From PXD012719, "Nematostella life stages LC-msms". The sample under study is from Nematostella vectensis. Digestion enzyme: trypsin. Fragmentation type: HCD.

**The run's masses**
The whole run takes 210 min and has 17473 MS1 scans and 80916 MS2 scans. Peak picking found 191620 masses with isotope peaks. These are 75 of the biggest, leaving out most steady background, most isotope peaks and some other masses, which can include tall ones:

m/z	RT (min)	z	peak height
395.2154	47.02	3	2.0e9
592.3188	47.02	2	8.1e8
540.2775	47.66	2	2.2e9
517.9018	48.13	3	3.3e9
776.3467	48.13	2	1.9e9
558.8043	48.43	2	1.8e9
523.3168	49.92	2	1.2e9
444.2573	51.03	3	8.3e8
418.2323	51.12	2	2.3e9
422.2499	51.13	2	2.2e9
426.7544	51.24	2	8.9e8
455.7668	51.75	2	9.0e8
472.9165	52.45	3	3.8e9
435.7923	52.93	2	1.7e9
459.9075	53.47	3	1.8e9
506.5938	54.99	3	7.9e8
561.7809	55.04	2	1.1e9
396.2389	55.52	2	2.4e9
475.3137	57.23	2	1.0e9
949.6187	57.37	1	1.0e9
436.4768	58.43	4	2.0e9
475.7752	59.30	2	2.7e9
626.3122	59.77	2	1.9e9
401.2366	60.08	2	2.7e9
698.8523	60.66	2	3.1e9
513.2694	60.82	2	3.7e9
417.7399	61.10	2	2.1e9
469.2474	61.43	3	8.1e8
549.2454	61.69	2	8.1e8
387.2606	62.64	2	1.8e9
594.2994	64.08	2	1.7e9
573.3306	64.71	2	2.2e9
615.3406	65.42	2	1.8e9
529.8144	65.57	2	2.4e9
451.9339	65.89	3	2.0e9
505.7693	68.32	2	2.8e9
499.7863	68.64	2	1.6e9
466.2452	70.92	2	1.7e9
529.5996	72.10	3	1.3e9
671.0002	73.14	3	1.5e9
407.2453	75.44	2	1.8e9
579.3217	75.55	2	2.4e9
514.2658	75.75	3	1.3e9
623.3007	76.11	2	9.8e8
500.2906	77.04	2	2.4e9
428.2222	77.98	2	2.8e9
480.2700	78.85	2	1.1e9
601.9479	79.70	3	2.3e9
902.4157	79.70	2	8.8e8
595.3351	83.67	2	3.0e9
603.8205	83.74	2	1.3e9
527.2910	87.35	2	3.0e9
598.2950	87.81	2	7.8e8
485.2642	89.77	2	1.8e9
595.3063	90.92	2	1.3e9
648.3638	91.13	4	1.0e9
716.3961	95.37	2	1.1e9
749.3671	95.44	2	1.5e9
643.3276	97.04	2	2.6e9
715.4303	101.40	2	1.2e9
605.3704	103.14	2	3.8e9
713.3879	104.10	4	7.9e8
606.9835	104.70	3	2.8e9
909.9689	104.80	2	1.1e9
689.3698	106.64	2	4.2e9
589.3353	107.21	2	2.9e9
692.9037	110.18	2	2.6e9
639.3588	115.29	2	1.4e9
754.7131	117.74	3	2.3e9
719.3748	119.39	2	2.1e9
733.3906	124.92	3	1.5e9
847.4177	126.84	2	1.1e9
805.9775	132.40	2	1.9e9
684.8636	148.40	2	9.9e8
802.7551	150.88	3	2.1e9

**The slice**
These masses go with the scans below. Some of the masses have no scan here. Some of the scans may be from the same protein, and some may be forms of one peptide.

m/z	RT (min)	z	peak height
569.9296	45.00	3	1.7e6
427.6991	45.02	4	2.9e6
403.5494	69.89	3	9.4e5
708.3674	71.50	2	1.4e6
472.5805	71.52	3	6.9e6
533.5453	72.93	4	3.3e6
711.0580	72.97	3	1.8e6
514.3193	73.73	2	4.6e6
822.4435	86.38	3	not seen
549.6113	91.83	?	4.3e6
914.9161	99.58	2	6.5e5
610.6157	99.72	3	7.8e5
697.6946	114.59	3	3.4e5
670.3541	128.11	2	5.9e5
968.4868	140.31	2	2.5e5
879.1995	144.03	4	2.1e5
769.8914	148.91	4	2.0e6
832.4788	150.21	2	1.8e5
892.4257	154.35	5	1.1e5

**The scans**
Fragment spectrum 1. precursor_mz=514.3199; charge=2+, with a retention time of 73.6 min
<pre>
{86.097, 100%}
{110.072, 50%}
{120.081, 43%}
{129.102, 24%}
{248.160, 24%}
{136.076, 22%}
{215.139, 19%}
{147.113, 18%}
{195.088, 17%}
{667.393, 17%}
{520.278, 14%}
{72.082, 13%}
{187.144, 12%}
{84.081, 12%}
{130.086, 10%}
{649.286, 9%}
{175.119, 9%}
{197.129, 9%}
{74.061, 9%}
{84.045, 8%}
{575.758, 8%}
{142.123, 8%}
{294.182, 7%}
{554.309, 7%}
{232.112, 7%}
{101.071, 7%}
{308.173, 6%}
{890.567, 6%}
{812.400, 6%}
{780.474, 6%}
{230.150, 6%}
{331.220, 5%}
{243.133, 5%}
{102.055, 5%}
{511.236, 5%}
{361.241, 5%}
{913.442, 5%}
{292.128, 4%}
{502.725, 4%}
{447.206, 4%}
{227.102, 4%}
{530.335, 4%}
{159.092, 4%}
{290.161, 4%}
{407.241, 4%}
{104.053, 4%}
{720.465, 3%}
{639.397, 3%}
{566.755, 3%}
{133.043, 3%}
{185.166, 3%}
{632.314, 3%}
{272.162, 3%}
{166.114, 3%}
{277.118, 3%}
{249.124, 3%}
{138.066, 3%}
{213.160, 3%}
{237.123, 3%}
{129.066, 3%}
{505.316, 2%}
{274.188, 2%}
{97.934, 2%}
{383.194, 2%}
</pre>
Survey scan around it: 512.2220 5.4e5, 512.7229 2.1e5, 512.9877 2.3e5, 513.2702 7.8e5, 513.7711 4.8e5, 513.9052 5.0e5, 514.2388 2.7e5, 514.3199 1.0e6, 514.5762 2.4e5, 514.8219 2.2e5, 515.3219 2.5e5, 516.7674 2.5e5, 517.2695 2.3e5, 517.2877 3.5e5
Call: HGIVFLITK
Posterior probability: 0.99
Protein: Clathrin heavy chain (NEMVEDRAFT_v1g163153, A7RVC0)
Identified fragments: 147.113 y1, 248.160 y2, 361.241 y3, 720.465 y6, 890.567 y8, 195.088 b2, 308.173 b3, 407.241 b4, 554.309 b5, 667.393 b6, 780.474 b7, 129.102 y1-H2O, 130.086 y1-NH3, 230.150 y2-H2O, 290.161 b3-H2O, 639.397 a6, 505.316 prec-H2O^2, 185.166 int IV-CO, 187.144 int IT-CO, 197.129 int IT-H2O, 213.160 int IV, 215.139 int IT, 72.082 immonium V, 74.061 immonium T, 84.081 immonium K-NH3, 86.097 immonium L/I, 110.072 immonium H, 120.081 immonium F

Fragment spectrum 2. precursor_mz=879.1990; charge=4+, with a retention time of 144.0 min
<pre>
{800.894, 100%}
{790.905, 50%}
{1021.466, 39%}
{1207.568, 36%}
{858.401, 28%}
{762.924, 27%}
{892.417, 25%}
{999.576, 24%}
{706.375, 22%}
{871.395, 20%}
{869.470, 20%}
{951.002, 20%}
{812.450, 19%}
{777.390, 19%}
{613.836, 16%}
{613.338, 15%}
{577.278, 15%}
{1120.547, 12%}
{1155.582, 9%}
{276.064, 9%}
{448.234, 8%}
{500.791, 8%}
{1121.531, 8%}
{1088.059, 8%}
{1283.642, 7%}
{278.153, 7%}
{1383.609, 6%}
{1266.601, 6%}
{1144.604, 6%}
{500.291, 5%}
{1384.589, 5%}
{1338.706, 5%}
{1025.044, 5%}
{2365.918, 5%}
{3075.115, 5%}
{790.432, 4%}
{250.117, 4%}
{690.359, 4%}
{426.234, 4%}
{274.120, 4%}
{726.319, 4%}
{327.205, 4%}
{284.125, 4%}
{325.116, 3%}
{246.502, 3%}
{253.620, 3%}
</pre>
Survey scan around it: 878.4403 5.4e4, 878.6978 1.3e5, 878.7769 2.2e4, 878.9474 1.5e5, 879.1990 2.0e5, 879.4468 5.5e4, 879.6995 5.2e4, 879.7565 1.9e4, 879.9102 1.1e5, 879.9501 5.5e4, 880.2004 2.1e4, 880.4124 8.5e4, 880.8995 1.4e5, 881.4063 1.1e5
Call: AIVHTHLLNPEWLVNYFGSLSVEDSLEC(+57.02)LR via the M+2 peak
Posterior probability: 0.99
Protein: Clathrin heavy chain (NEMVEDRAFT_v1g163153, A7RVC0)
Identified fragments: 448.234 y3, 577.278 y4, 690.359 y5, 777.390 y6, 892.417 y7, 1021.466 y8, 1120.547 y9, 1207.568 y10, 999.576 b9, 500.291 b9^2, 613.338 b11^2, 706.375 b12^2, 762.924 b13^2, 812.450 b14^2, 869.470 b15^2, 951.002 b16^2, 1088.059 b19-NH3^2, 1144.604 b20-NH3^2, 327.205 int LVN, 500.791 b9^2 isotope, 613.836 b11^2 isotope

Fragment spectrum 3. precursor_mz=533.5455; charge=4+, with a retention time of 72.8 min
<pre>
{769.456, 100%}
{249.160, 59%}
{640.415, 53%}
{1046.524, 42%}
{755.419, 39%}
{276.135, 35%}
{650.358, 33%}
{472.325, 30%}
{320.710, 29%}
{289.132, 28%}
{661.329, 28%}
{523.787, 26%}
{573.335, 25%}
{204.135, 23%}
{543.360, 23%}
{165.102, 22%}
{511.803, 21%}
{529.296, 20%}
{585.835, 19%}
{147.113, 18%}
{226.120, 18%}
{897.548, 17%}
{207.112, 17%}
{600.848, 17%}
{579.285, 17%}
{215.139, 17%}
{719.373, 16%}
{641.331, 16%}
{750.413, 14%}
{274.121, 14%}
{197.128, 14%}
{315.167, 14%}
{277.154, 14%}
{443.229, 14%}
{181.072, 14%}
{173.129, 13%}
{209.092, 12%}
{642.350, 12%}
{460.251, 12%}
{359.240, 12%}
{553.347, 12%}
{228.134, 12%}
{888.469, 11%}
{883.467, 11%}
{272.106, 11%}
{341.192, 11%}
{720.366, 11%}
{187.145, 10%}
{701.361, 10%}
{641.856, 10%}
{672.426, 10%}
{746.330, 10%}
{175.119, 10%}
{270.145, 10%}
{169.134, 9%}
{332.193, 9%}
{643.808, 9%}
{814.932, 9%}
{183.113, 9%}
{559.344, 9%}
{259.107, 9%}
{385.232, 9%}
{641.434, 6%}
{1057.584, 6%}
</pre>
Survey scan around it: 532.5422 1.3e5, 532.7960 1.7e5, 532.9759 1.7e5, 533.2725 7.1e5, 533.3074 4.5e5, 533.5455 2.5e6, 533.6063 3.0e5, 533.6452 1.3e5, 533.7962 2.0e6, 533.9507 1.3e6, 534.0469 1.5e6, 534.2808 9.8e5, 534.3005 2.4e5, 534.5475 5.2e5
Call: LNKFESLELC(+57.02)KPVLQQGK
Posterior probability: 0.99
Protein: Clathrin heavy chain (NEMVEDRAFT_v1g163153, A7RVC0)
Identified fragments: 147.113 y1, 204.135 y2, 332.193 y3, 460.251 y4, 573.335 y5, 769.456 y7, 385.232 y7^2, 897.548 y8, 1057.584 y9, 529.296 y9^2, 585.835 y10^2, 650.358 y11^2, 750.413 y13^2, 814.932 y14^2, 888.469 y15^2, 228.134 b2, 719.373 b6, 315.167 y3-NH3, 443.229 y4-NH3, 701.361 b6-H2O

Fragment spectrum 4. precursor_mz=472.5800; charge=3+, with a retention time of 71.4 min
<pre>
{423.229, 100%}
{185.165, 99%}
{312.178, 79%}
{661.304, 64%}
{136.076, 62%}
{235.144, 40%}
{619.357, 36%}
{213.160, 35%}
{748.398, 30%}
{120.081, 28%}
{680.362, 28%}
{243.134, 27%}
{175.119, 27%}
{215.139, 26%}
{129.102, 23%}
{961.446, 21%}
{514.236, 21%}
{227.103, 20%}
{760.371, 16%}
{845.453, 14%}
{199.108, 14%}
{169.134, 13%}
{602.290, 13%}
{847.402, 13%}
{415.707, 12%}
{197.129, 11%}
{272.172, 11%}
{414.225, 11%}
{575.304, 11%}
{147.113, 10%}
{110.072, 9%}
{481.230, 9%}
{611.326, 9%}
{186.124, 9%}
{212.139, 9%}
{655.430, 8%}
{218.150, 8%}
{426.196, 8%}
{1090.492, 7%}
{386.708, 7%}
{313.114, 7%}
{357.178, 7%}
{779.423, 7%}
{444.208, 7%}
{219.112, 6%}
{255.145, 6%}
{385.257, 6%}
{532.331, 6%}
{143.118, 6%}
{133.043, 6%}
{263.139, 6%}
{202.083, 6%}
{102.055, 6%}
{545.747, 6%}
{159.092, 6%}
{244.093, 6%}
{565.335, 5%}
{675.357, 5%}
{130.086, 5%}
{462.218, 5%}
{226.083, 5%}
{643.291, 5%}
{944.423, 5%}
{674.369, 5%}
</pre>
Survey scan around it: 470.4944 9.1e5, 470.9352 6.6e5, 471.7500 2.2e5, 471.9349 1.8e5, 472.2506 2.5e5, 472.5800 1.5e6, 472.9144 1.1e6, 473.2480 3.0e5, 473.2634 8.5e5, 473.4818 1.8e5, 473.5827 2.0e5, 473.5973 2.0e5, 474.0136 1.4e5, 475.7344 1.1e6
Call: IVLENSVFSDHR
Posterior probability: 0.99
Protein: Clathrin heavy chain (NEMVEDRAFT_v1g163153, A7RVC0)
Identified fragments: 175.119 y1, 312.178 y2, 514.236 y4, 661.304 y5, 760.371 y6, 847.402 y7, 961.446 y8, 481.230 y8^2, 1090.492 y9, 545.747 y9^2, 602.290 y10^2, 213.160 b2, 643.291 y5-H2O, 944.423 y8-NH3, 185.165 a2, 202.083 int NS, 215.139 int LE-CO, 226.083 int EN-H2O, 243.134 int LE, 244.093 int EN, 357.178 int LEN, 444.208 int LENS, 102.055 immonium E, 110.072 immonium H, 120.081 immonium F

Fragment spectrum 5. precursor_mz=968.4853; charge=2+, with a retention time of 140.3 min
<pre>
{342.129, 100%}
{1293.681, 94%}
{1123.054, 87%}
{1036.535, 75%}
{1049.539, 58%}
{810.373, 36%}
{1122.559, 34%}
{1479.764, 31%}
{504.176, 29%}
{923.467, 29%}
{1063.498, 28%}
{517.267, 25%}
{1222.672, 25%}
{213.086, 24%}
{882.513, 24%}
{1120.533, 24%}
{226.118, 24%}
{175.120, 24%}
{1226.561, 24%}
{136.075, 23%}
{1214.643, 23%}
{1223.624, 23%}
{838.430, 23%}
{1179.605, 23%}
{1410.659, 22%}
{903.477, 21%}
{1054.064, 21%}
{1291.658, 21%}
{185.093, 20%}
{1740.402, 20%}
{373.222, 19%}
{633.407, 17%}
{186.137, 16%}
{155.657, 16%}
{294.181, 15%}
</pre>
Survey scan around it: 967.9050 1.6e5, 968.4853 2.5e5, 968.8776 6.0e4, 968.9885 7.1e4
Call: DPELWASVLLETNQYR via the M+2 peak
Posterior probability: 0.99
Protein: Clathrin heavy chain (NEMVEDRAFT_v1g163153, A7RVC0)
Identified fragments: 175.120 y1, 810.373 y6, 923.467 y7, 1036.535 y8, 1293.681 y11, 1479.764 y12, 213.086 b2, 342.129 b3, 185.093 a2, 136.075 immonium Y

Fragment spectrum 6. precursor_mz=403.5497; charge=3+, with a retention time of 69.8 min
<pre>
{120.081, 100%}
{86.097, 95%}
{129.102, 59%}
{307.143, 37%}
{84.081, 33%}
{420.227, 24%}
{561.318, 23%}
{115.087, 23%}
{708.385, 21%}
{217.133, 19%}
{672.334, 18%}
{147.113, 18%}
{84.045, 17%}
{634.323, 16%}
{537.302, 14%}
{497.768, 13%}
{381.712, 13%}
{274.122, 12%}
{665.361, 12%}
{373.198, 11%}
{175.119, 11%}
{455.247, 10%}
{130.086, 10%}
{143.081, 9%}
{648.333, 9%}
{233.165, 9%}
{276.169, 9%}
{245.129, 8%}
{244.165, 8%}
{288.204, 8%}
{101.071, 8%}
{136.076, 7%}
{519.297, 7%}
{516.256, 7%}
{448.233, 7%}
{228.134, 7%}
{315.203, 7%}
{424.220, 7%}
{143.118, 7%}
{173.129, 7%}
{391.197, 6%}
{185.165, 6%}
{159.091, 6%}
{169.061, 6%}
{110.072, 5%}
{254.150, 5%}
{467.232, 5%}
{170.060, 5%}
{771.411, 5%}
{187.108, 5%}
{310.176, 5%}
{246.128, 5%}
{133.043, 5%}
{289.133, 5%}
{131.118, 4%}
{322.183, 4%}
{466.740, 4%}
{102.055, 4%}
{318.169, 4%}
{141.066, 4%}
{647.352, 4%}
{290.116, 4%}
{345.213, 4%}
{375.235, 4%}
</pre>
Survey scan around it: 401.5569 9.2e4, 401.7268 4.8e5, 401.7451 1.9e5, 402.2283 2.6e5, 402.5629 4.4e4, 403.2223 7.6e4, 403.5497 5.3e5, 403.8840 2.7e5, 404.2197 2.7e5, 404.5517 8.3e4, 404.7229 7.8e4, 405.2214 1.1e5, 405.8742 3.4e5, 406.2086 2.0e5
Call: EGLFKDVIC(+57.02)K
Posterior probability: 0.99
Protein: Clathrin heavy chain (NEMVEDRAFT_v1g163153, A7RVC0)
Identified fragments: 147.113 y1, 307.143 y2, 420.227 y3, 519.297 y4, 634.323 y5, 381.712 y6^2, 455.247 y7^2, 129.102 y1-H2O, 130.086 y1-NH3, 289.133 y2-H2O, 290.116 y2-NH3, 373.198 y6-NH3^2, 169.061 b2-H2O, 672.334 b6-H2O, 102.055 a1, 246.128 int IC(+57.02)-CO, 274.122 int IC(+57.02), 276.169 int FK, 391.197 int FKD, 84.045 immonium E-H2O, 84.081 immonium K-NH3, 86.097 immonium L/I, 120.081 immonium F, 133.043 immonium C(cam)

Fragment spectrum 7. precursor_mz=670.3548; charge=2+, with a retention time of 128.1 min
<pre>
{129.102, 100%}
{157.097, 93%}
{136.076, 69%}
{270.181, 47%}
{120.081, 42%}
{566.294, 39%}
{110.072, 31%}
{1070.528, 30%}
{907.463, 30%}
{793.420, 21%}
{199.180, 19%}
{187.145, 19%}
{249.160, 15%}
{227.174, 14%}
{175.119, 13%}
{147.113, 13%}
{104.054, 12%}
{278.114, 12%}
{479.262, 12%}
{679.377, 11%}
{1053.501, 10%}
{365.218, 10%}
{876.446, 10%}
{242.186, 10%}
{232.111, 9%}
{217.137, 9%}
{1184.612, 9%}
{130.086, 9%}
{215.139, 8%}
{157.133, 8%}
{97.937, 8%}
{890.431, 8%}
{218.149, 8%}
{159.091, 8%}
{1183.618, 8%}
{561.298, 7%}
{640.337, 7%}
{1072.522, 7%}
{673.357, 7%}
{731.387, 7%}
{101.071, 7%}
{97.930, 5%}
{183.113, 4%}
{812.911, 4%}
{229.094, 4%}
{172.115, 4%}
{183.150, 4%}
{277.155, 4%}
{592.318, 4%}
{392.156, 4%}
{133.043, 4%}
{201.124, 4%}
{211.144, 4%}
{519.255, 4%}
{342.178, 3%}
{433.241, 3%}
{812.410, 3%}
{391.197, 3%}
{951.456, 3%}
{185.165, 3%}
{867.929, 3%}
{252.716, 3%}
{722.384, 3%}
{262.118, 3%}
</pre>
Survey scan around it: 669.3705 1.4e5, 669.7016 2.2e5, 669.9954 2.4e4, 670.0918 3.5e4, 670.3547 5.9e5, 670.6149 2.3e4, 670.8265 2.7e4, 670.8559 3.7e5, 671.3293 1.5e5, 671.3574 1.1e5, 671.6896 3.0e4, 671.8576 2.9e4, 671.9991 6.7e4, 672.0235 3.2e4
Call: (+43.01)-LLYNNISNFAK
Posterior probability: 0.90
Protein: Clathrin heavy chain (NEMVEDRAFT_v1g163153, A7RVC0)
Identified fragments: 147.113 y1, 218.149 y2, 365.218 y3, 479.262 y4, 566.294 y5, 679.377 y6, 793.420 y7, 907.463 y8, 1070.528 y9, 1183.618 y10, 157.097 b1, 270.181 b2, 433.241 b3, 130.086 y1-NH3, 201.124 y2-NH3, 890.431 y8-NH3, 1053.501 y9-NH3, 129.102 a1, 242.186 a2, 229.094 int NN, 249.160 int LY-CO, 262.118 int NF, 277.155 int LY, 278.114 int YN, 342.178 int NNI, 391.197 int LYN, 392.156 int YNN, 120.081 immonium F, 136.076 immonium Y, 1184.612 y10 isotope

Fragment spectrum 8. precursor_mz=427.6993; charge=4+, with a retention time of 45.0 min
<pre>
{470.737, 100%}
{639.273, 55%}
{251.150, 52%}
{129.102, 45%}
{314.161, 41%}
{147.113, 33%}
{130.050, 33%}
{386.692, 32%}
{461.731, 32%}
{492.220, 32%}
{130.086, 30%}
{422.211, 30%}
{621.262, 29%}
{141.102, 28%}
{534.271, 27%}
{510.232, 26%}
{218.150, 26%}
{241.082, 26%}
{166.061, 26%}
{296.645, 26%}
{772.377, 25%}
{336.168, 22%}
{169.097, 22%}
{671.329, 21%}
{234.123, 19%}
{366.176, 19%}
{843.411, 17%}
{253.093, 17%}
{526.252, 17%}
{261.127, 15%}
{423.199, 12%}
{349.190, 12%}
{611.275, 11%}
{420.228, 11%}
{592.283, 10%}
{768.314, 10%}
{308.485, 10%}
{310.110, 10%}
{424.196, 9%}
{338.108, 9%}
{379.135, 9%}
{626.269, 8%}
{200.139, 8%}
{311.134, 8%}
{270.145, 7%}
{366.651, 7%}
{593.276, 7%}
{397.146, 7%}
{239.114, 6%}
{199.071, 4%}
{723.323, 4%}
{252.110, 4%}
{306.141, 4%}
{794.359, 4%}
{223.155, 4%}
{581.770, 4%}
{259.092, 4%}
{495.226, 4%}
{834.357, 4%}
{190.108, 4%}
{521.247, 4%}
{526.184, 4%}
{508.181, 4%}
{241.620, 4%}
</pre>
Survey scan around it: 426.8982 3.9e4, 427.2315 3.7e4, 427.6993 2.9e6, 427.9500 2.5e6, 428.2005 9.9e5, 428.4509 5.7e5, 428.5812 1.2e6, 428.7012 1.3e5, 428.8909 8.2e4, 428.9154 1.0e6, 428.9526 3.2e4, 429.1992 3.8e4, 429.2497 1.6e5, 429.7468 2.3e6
Call: IHDGSEEPATHNAMAK
Posterior probability: 0.99
Protein: Clathrin heavy chain (NEMVEDRAFT_v1g163153, A7RVC0)
Identified fragments: 147.113 y1, 218.150 y2, 349.190 y3, 420.228 y4, 534.271 y5, 671.329 y6, 336.168 y6^2, 772.377 y7, 386.692 y7^2, 843.411 y8, 422.211 y8^2, 470.737 y9^2, 314.161 y9^3, 251.150 b2, 366.176 b3, 423.199 b4, 510.232 b5, 639.273 b6, 768.314 b7, 129.102 y1-H2O, 130.086 y1-NH3, 200.139 y2-H2O, 461.731 y9-H2O^2, 526.252 y10-H2O^2, 492.220 b5-H2O, 621.262 b6-H2O, 311.134 b6-H2O^2, 223.155 a2, 611.275 a6, 141.102 int PA-CO, 169.097 int PA, 239.114 int TH, 241.082 int EE-H2O, 252.110 int HN, 253.093 int HD, 259.092 int EE, 270.145 int PAT, 397.146 int HDGS, 424.196 int ATHN, 521.247 int PATHN, 592.283 int PATHNA

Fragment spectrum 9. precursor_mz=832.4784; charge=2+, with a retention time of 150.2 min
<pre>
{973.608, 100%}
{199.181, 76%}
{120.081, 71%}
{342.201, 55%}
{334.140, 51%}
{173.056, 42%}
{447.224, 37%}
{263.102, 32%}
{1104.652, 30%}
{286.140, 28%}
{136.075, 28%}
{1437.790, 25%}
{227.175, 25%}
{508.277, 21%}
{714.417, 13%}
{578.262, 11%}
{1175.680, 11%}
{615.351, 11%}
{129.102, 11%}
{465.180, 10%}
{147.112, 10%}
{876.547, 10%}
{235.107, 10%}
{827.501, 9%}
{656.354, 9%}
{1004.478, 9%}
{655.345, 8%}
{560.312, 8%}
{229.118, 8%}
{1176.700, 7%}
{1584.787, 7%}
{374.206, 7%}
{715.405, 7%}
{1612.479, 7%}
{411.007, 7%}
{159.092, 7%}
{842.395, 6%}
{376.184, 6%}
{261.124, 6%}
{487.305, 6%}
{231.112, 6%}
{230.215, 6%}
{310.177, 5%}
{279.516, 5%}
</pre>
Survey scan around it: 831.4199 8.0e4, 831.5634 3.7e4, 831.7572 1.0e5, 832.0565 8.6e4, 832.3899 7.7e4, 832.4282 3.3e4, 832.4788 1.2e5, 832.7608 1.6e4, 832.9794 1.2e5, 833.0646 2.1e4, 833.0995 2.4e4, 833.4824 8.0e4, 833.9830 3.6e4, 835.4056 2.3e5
Call: LIDFAMPYIIQVLK
Posterior probability: 0.99
Protein: Clathrin heavy chain (NEMVEDRAFT_v1g163153, A7RVC0)
Identified fragments: 147.112 y1, 876.547 y7, 973.608 y8, 487.305 y8^2, 1104.652 y9, 1175.680 y10, 1437.790 y12, 227.175 b2, 342.201 b3, 560.312 b5, 129.102 y1-H2O, 199.181 a2, 229.118 int ID, 235.107 int DF-CO, 261.124 int PY, 263.102 int DF, 334.140 int DFA, 374.206 int PYI, 376.184 int IDF, 447.224 int IDFA, 465.180 int DFAM, 615.351 int PYIIQ, 714.417 int PYIIQV, 120.081 immonium F, 136.075 immonium Y

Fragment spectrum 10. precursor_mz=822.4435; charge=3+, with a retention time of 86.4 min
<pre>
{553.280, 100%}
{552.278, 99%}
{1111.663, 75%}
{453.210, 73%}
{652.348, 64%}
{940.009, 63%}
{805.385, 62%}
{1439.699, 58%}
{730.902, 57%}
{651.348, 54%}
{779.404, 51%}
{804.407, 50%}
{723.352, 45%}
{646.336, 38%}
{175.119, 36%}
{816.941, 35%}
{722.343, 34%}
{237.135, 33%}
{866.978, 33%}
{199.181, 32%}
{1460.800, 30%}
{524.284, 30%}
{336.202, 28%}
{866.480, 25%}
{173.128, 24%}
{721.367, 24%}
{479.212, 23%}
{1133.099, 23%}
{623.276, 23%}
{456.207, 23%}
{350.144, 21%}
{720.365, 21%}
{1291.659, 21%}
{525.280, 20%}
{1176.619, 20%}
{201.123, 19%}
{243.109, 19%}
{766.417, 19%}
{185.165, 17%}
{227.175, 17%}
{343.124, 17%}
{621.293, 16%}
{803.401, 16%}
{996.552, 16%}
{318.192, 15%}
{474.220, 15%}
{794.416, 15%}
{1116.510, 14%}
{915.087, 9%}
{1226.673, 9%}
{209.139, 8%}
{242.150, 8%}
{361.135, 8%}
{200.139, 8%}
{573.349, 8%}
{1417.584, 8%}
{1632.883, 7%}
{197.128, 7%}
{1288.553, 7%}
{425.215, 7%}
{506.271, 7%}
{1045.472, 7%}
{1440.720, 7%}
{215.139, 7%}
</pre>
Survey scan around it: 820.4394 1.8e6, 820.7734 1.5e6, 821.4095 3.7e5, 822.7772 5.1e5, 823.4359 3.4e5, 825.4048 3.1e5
Call: ISGDTIFVTAPHDPTGGIIGVNRK
Posterior probability: 0.99
Protein: Clathrin heavy chain (NEMVEDRAFT_v1g163153, A7RVC0)
Identified fragments: 573.349 y5, 1111.663 y11, 1226.673 y12, 1460.800 y14, 730.902 y14^2, 766.417 y15^2, 1632.883 y16, 816.941 y16^2, 866.480 y17^2, 940.009 y18^2, 996.552 y19^2, 1133.099 y22^2, 1176.619 y23^2, 201.123 b2, 474.220 b5, 805.385 b16^2, 456.207 b5-H2O, 173.128 a2, 350.144 int PHD, 361.135 int SGDT, 866.978 y17^2 isotope

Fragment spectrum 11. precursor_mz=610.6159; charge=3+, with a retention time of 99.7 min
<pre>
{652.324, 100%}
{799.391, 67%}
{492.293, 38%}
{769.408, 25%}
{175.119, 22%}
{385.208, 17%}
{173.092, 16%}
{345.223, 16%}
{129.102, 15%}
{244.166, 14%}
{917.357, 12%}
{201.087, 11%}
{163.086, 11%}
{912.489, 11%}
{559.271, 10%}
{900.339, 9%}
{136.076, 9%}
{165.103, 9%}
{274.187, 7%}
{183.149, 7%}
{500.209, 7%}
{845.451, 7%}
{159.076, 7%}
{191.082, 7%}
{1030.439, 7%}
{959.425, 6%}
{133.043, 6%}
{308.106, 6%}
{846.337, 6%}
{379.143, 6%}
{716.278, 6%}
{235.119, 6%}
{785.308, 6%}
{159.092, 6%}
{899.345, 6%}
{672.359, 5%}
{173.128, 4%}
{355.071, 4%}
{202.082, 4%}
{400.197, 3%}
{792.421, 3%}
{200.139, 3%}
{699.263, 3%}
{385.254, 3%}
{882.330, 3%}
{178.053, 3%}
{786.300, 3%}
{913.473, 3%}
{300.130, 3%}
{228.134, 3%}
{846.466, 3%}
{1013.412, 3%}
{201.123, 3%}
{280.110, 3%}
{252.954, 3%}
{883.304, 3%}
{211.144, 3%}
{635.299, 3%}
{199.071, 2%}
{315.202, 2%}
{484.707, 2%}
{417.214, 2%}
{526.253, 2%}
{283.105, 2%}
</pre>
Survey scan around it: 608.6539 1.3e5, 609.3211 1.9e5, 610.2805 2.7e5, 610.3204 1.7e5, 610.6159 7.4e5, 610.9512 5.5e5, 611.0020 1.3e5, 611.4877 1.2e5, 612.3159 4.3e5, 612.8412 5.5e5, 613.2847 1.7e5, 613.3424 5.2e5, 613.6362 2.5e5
Call: AEGNQSESNLFC(+57.02)FAVR via the M+1 peak
Posterior probability: 0.99
Protein: Clathrin heavy chain (NEMVEDRAFT_v1g163153, A7RVC0)
Identified fragments: 175.119 y1, 274.187 y2, 345.223 y3, 492.293 y4, 652.324 y5, 799.391 y6, 400.197 y6^2, 201.087 b2, 500.209 b5, 716.278 b7, 917.357 b9, 1030.439 b10, 635.299 y5-NH3, 699.263 b7-NH3, 785.308 b8-H2O, 786.300 b8-NH3, 899.345 b9-H2O, 900.339 b9-NH3, 1013.412 b10-NH3, 173.092 a2, 200.139 int NL-CO, 202.082 int SN, 228.134 int NL, 280.110 int FC(+57.02)-CO, 300.130 int GNQ, 308.106 int FC(+57.02), 379.143 int C(+57.02)FA, 133.043 immonium C(cam)

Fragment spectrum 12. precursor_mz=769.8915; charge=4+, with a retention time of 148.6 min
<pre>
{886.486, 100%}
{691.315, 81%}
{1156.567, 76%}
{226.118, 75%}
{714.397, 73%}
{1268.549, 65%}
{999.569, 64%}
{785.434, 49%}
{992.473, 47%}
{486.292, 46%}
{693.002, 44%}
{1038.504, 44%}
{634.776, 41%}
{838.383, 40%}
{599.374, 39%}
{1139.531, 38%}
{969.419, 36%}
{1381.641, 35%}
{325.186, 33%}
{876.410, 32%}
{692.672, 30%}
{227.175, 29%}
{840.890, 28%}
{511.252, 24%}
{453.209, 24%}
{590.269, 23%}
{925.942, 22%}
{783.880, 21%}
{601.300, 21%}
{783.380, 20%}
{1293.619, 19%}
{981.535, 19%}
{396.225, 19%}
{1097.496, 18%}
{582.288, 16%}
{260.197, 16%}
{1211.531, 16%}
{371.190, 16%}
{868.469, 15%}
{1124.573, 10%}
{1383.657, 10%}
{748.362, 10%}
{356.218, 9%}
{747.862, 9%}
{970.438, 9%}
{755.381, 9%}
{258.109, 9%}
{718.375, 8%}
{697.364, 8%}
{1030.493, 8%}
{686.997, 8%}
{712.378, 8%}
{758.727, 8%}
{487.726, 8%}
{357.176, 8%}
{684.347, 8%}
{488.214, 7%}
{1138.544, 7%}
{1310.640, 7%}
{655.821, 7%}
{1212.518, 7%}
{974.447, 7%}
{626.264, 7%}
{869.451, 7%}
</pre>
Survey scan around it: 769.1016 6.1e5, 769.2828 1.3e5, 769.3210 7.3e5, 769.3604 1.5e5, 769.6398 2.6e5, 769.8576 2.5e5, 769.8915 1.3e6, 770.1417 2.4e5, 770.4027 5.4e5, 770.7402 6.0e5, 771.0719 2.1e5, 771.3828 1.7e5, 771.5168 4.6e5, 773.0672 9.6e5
Call: LLEMNLLTAPQVADAILGNQMFTHYDR via the M+2 peak
Posterior probability: 0.99
Protein: Clathrin heavy chain (NEMVEDRAFT_v1g163153, A7RVC0)
Identified fragments: 453.209 y3, 590.269 y4, 691.315 y5, 838.383 y6, 969.419 y7, 1097.496 y8, 1211.531 y9, 1268.549 y10, 634.776 y10^2, 1381.641 y11, 747.862 y12^2, 783.380 y13^2, 840.890 y14^2, 876.410 y15^2, 925.942 y16^2, 1038.504 y18^2, 692.672 y18^3, 227.175 b2, 356.218 b3, 601.300 b5, 626.264 y10-NH3^2, 697.364 b6-NH3, 981.535 b9-H2O, 226.118 int PQ, 258.109 int ADA, 325.186 int PQV, 357.176 int VADA, 371.190 int ADAI, 396.225 int APQV, 488.214 int LEMN, 511.252 int PQVAD, 582.288 int PQVADA, 693.002 y18^3 isotope, 748.362 y12^2 isotope, 783.880 y13^2 isotope

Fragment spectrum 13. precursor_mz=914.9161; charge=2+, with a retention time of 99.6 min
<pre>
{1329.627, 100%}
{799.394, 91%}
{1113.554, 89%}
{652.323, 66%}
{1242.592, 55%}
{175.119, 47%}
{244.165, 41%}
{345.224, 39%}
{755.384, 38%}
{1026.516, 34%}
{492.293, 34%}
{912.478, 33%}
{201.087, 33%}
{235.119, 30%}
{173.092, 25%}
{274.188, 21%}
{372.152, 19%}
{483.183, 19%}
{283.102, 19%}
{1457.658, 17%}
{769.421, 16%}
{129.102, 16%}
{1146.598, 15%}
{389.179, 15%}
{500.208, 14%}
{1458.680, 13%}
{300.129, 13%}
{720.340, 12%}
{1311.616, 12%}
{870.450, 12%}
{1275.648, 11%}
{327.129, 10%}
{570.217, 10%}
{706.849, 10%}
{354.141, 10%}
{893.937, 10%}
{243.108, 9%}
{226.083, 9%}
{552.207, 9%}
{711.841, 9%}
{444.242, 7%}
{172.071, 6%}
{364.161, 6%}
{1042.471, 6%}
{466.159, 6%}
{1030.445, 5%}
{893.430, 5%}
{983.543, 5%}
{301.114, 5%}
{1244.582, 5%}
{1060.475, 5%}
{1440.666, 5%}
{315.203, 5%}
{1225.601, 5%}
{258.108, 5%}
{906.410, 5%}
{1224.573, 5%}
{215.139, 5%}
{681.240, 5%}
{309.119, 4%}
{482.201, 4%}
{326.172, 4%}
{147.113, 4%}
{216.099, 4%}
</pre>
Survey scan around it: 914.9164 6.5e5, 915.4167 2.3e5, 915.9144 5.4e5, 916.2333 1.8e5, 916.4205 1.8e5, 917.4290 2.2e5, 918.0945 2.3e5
Call: AEGNQSESNLFC(+57.02)FAVR
Posterior probability: 0.99
Protein: Clathrin heavy chain (NEMVEDRAFT_v1g163153, A7RVC0)
Identified fragments: 175.119 y1, 274.188 y2, 345.224 y3, 492.293 y4, 652.323 y5, 799.394 y6, 912.478 y7, 1026.516 y8, 1113.554 y9, 1242.592 y10, 1329.627 y11, 201.087 b2, 258.108 b3, 372.152 b4, 500.208 b5, 1030.445 b10, 1311.616 y11-H2O, 1440.666 y12-NH3, 720.340 y12-H2O^2, 354.141 b4-H2O, 482.201 b5-H2O, 483.183 b5-NH3, 570.217 b6-NH3, 173.092 a2, 906.410 prec-NH3^2, 172.071 int GN, 216.099 int QS, 243.108 int NQ, 283.102 int EGN-H2O, 300.129 int GNQ, 301.114 int EGN

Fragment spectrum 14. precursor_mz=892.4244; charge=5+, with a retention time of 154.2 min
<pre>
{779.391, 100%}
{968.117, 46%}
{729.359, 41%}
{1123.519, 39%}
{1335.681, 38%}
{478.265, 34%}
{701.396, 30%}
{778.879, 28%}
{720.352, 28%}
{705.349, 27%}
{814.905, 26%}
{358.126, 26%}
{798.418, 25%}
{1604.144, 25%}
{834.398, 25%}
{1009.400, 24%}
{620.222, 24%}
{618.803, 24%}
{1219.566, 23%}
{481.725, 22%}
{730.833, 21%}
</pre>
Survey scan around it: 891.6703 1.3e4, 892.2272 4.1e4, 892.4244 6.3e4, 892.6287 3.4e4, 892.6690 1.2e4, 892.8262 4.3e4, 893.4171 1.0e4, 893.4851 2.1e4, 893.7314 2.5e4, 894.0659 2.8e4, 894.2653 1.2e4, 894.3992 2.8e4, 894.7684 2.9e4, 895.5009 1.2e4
Call: AAEQAHLWSELVFLYEKYEEYDN(+0.98)AVQTMMQHPTVAWK via the M+1 peak
Posterior probability: 0.30
Other contenders: AAEQAHLWSELVFLYEKYEEYDNAVQTMMQHPTVAWK via the M+2 peak - 0.15; AAEQAHLWSELVFLYEKYEEYDNAVQ(+0.98)TMMQHPTVAWK via the M+1 peak - 0.05; AAEQAHLWSELVFLYEKYEEYDNAVQTMMQ(+0.98)HPTVAWK via the M+1 peak - 0.05
Protein: Clathrin heavy chain (NEMVEDRAFT_v1g163153, A7RVC0), if the peptide is right
Identified fragments (best match): 701.396 y6, 729.359 y12^2, 778.879 y13^2, 1123.519 b10, 618.803 b11^2, 1335.681 b12, 798.418 b14^2, 720.352 y12-H2O^2, 1219.566 b11-NH3

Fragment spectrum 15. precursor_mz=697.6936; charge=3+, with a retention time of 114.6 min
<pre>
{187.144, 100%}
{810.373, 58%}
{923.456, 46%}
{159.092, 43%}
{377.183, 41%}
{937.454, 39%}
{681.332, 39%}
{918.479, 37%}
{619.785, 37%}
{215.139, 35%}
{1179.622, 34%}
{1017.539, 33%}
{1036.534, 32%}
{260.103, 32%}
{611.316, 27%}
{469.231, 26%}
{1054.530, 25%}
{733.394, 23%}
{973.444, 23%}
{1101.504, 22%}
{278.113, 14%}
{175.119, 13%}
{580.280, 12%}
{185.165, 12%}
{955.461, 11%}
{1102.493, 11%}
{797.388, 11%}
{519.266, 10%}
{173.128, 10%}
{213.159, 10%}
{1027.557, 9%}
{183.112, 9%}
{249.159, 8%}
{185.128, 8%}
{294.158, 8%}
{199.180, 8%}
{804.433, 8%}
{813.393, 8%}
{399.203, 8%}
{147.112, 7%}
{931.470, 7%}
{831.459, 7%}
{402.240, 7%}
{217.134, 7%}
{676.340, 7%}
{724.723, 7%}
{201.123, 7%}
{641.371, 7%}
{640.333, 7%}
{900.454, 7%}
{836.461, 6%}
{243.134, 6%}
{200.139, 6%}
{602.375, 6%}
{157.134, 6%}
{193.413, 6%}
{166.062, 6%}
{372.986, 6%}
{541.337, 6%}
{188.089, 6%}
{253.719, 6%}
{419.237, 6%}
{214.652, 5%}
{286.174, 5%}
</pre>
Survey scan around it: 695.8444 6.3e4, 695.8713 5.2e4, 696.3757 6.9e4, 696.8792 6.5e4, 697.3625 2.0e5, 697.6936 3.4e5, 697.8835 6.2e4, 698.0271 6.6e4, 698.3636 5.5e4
Call: RDPELWASVLLETNQYR via the M+1 peak
Posterior probability: 0.99
Protein: Clathrin heavy chain (NEMVEDRAFT_v1g163153, A7RVC0)
Identified fragments: 175.119 y1, 580.280 y4, 681.332 y5, 810.373 y6, 923.456 y7, 1036.534 y8, 611.316 b5, 797.388 b6, 399.203 b6^2, 955.461 b8, 1054.530 b9, 937.454 b8-H2O, 469.231 b8-H2O^2, 159.092 immonium W

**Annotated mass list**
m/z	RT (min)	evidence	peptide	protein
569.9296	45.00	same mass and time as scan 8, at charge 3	IHDGSEEPATHNAMAK	Clathrin heavy chain (A7RVC0)
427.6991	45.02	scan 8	IHDGSEEPATHNAMAK	Clathrin heavy chain (A7RVC0)
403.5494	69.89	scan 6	EGLFKDVIC(+57.02)K	Clathrin heavy chain (A7RVC0)
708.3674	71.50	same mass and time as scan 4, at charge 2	IVLENSVFSDHR	Clathrin heavy chain (A7RVC0)
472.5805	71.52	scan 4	IVLENSVFSDHR	Clathrin heavy chain (A7RVC0)
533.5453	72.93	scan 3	LNKFESLELC(+57.02)KPVLQQGK	Clathrin heavy chain (A7RVC0)
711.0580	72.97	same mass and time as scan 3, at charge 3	LNKFESLELC(+57.02)KPVLQQGK	Clathrin heavy chain (A7RVC0)
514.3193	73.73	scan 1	HGIVFLITK	Clathrin heavy chain (A7RVC0)
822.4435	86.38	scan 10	ISGDTIFVTAPHDPTGGIIGVNRK	Clathrin heavy chain (A7RVC0)
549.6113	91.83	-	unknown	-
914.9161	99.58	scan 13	AEGNQSESNLFC(+57.02)FAVR	Clathrin heavy chain (A7RVC0)
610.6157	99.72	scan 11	AEGNQSESNLFC(+57.02)FAVR via the M+1 peak	Clathrin heavy chain (A7RVC0)
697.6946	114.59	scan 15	RDPELWASVLLETNQYR via the M+1 peak	Clathrin heavy chain (A7RVC0)
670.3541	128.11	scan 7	(+43.01)-LLYNNISNFAK	Clathrin heavy chain (A7RVC0)
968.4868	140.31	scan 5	DPELWASVLLETNQYR via the M+2 peak	Clathrin heavy chain (A7RVC0)
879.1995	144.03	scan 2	AIVHTHLLNPEWLVNYFGSLSVEDSLEC(+57.02)LR via the M+2 peak	Clathrin heavy chain (A7RVC0)
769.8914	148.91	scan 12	LLEMNLLTAPQVADAILGNQMFTHYDR via the M+2 peak	Clathrin heavy chain (A7RVC0)
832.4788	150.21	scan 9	LIDFAMPYIIQVLK	Clathrin heavy chain (A7RVC0)
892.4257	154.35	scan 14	AAEQAHLWSELVFLYEKYEEYDN(+0.98)AVQTMMQHPTVAWK via the M+1 peak (only a guess)	Clathrin heavy chain (A7RVC0), if the peptide is right

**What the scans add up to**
- Scans 1, 2, 3, 4, 5, 6, 7, 8, 9, 10, 11, 12, 13 and 15: 13 peptides of Clathrin heavy chain (NEMVEDRAFT_v1g163153, A7RVC0). These scans cover residues 206-221, 270-278, 298-321, 427-444, 585-611, 640-669, 867-882, 952-968, 1012-1023, 1217-1227, 1389-1398 and 1592-1605 of its 1677 residues. Scan 14 may belong here too.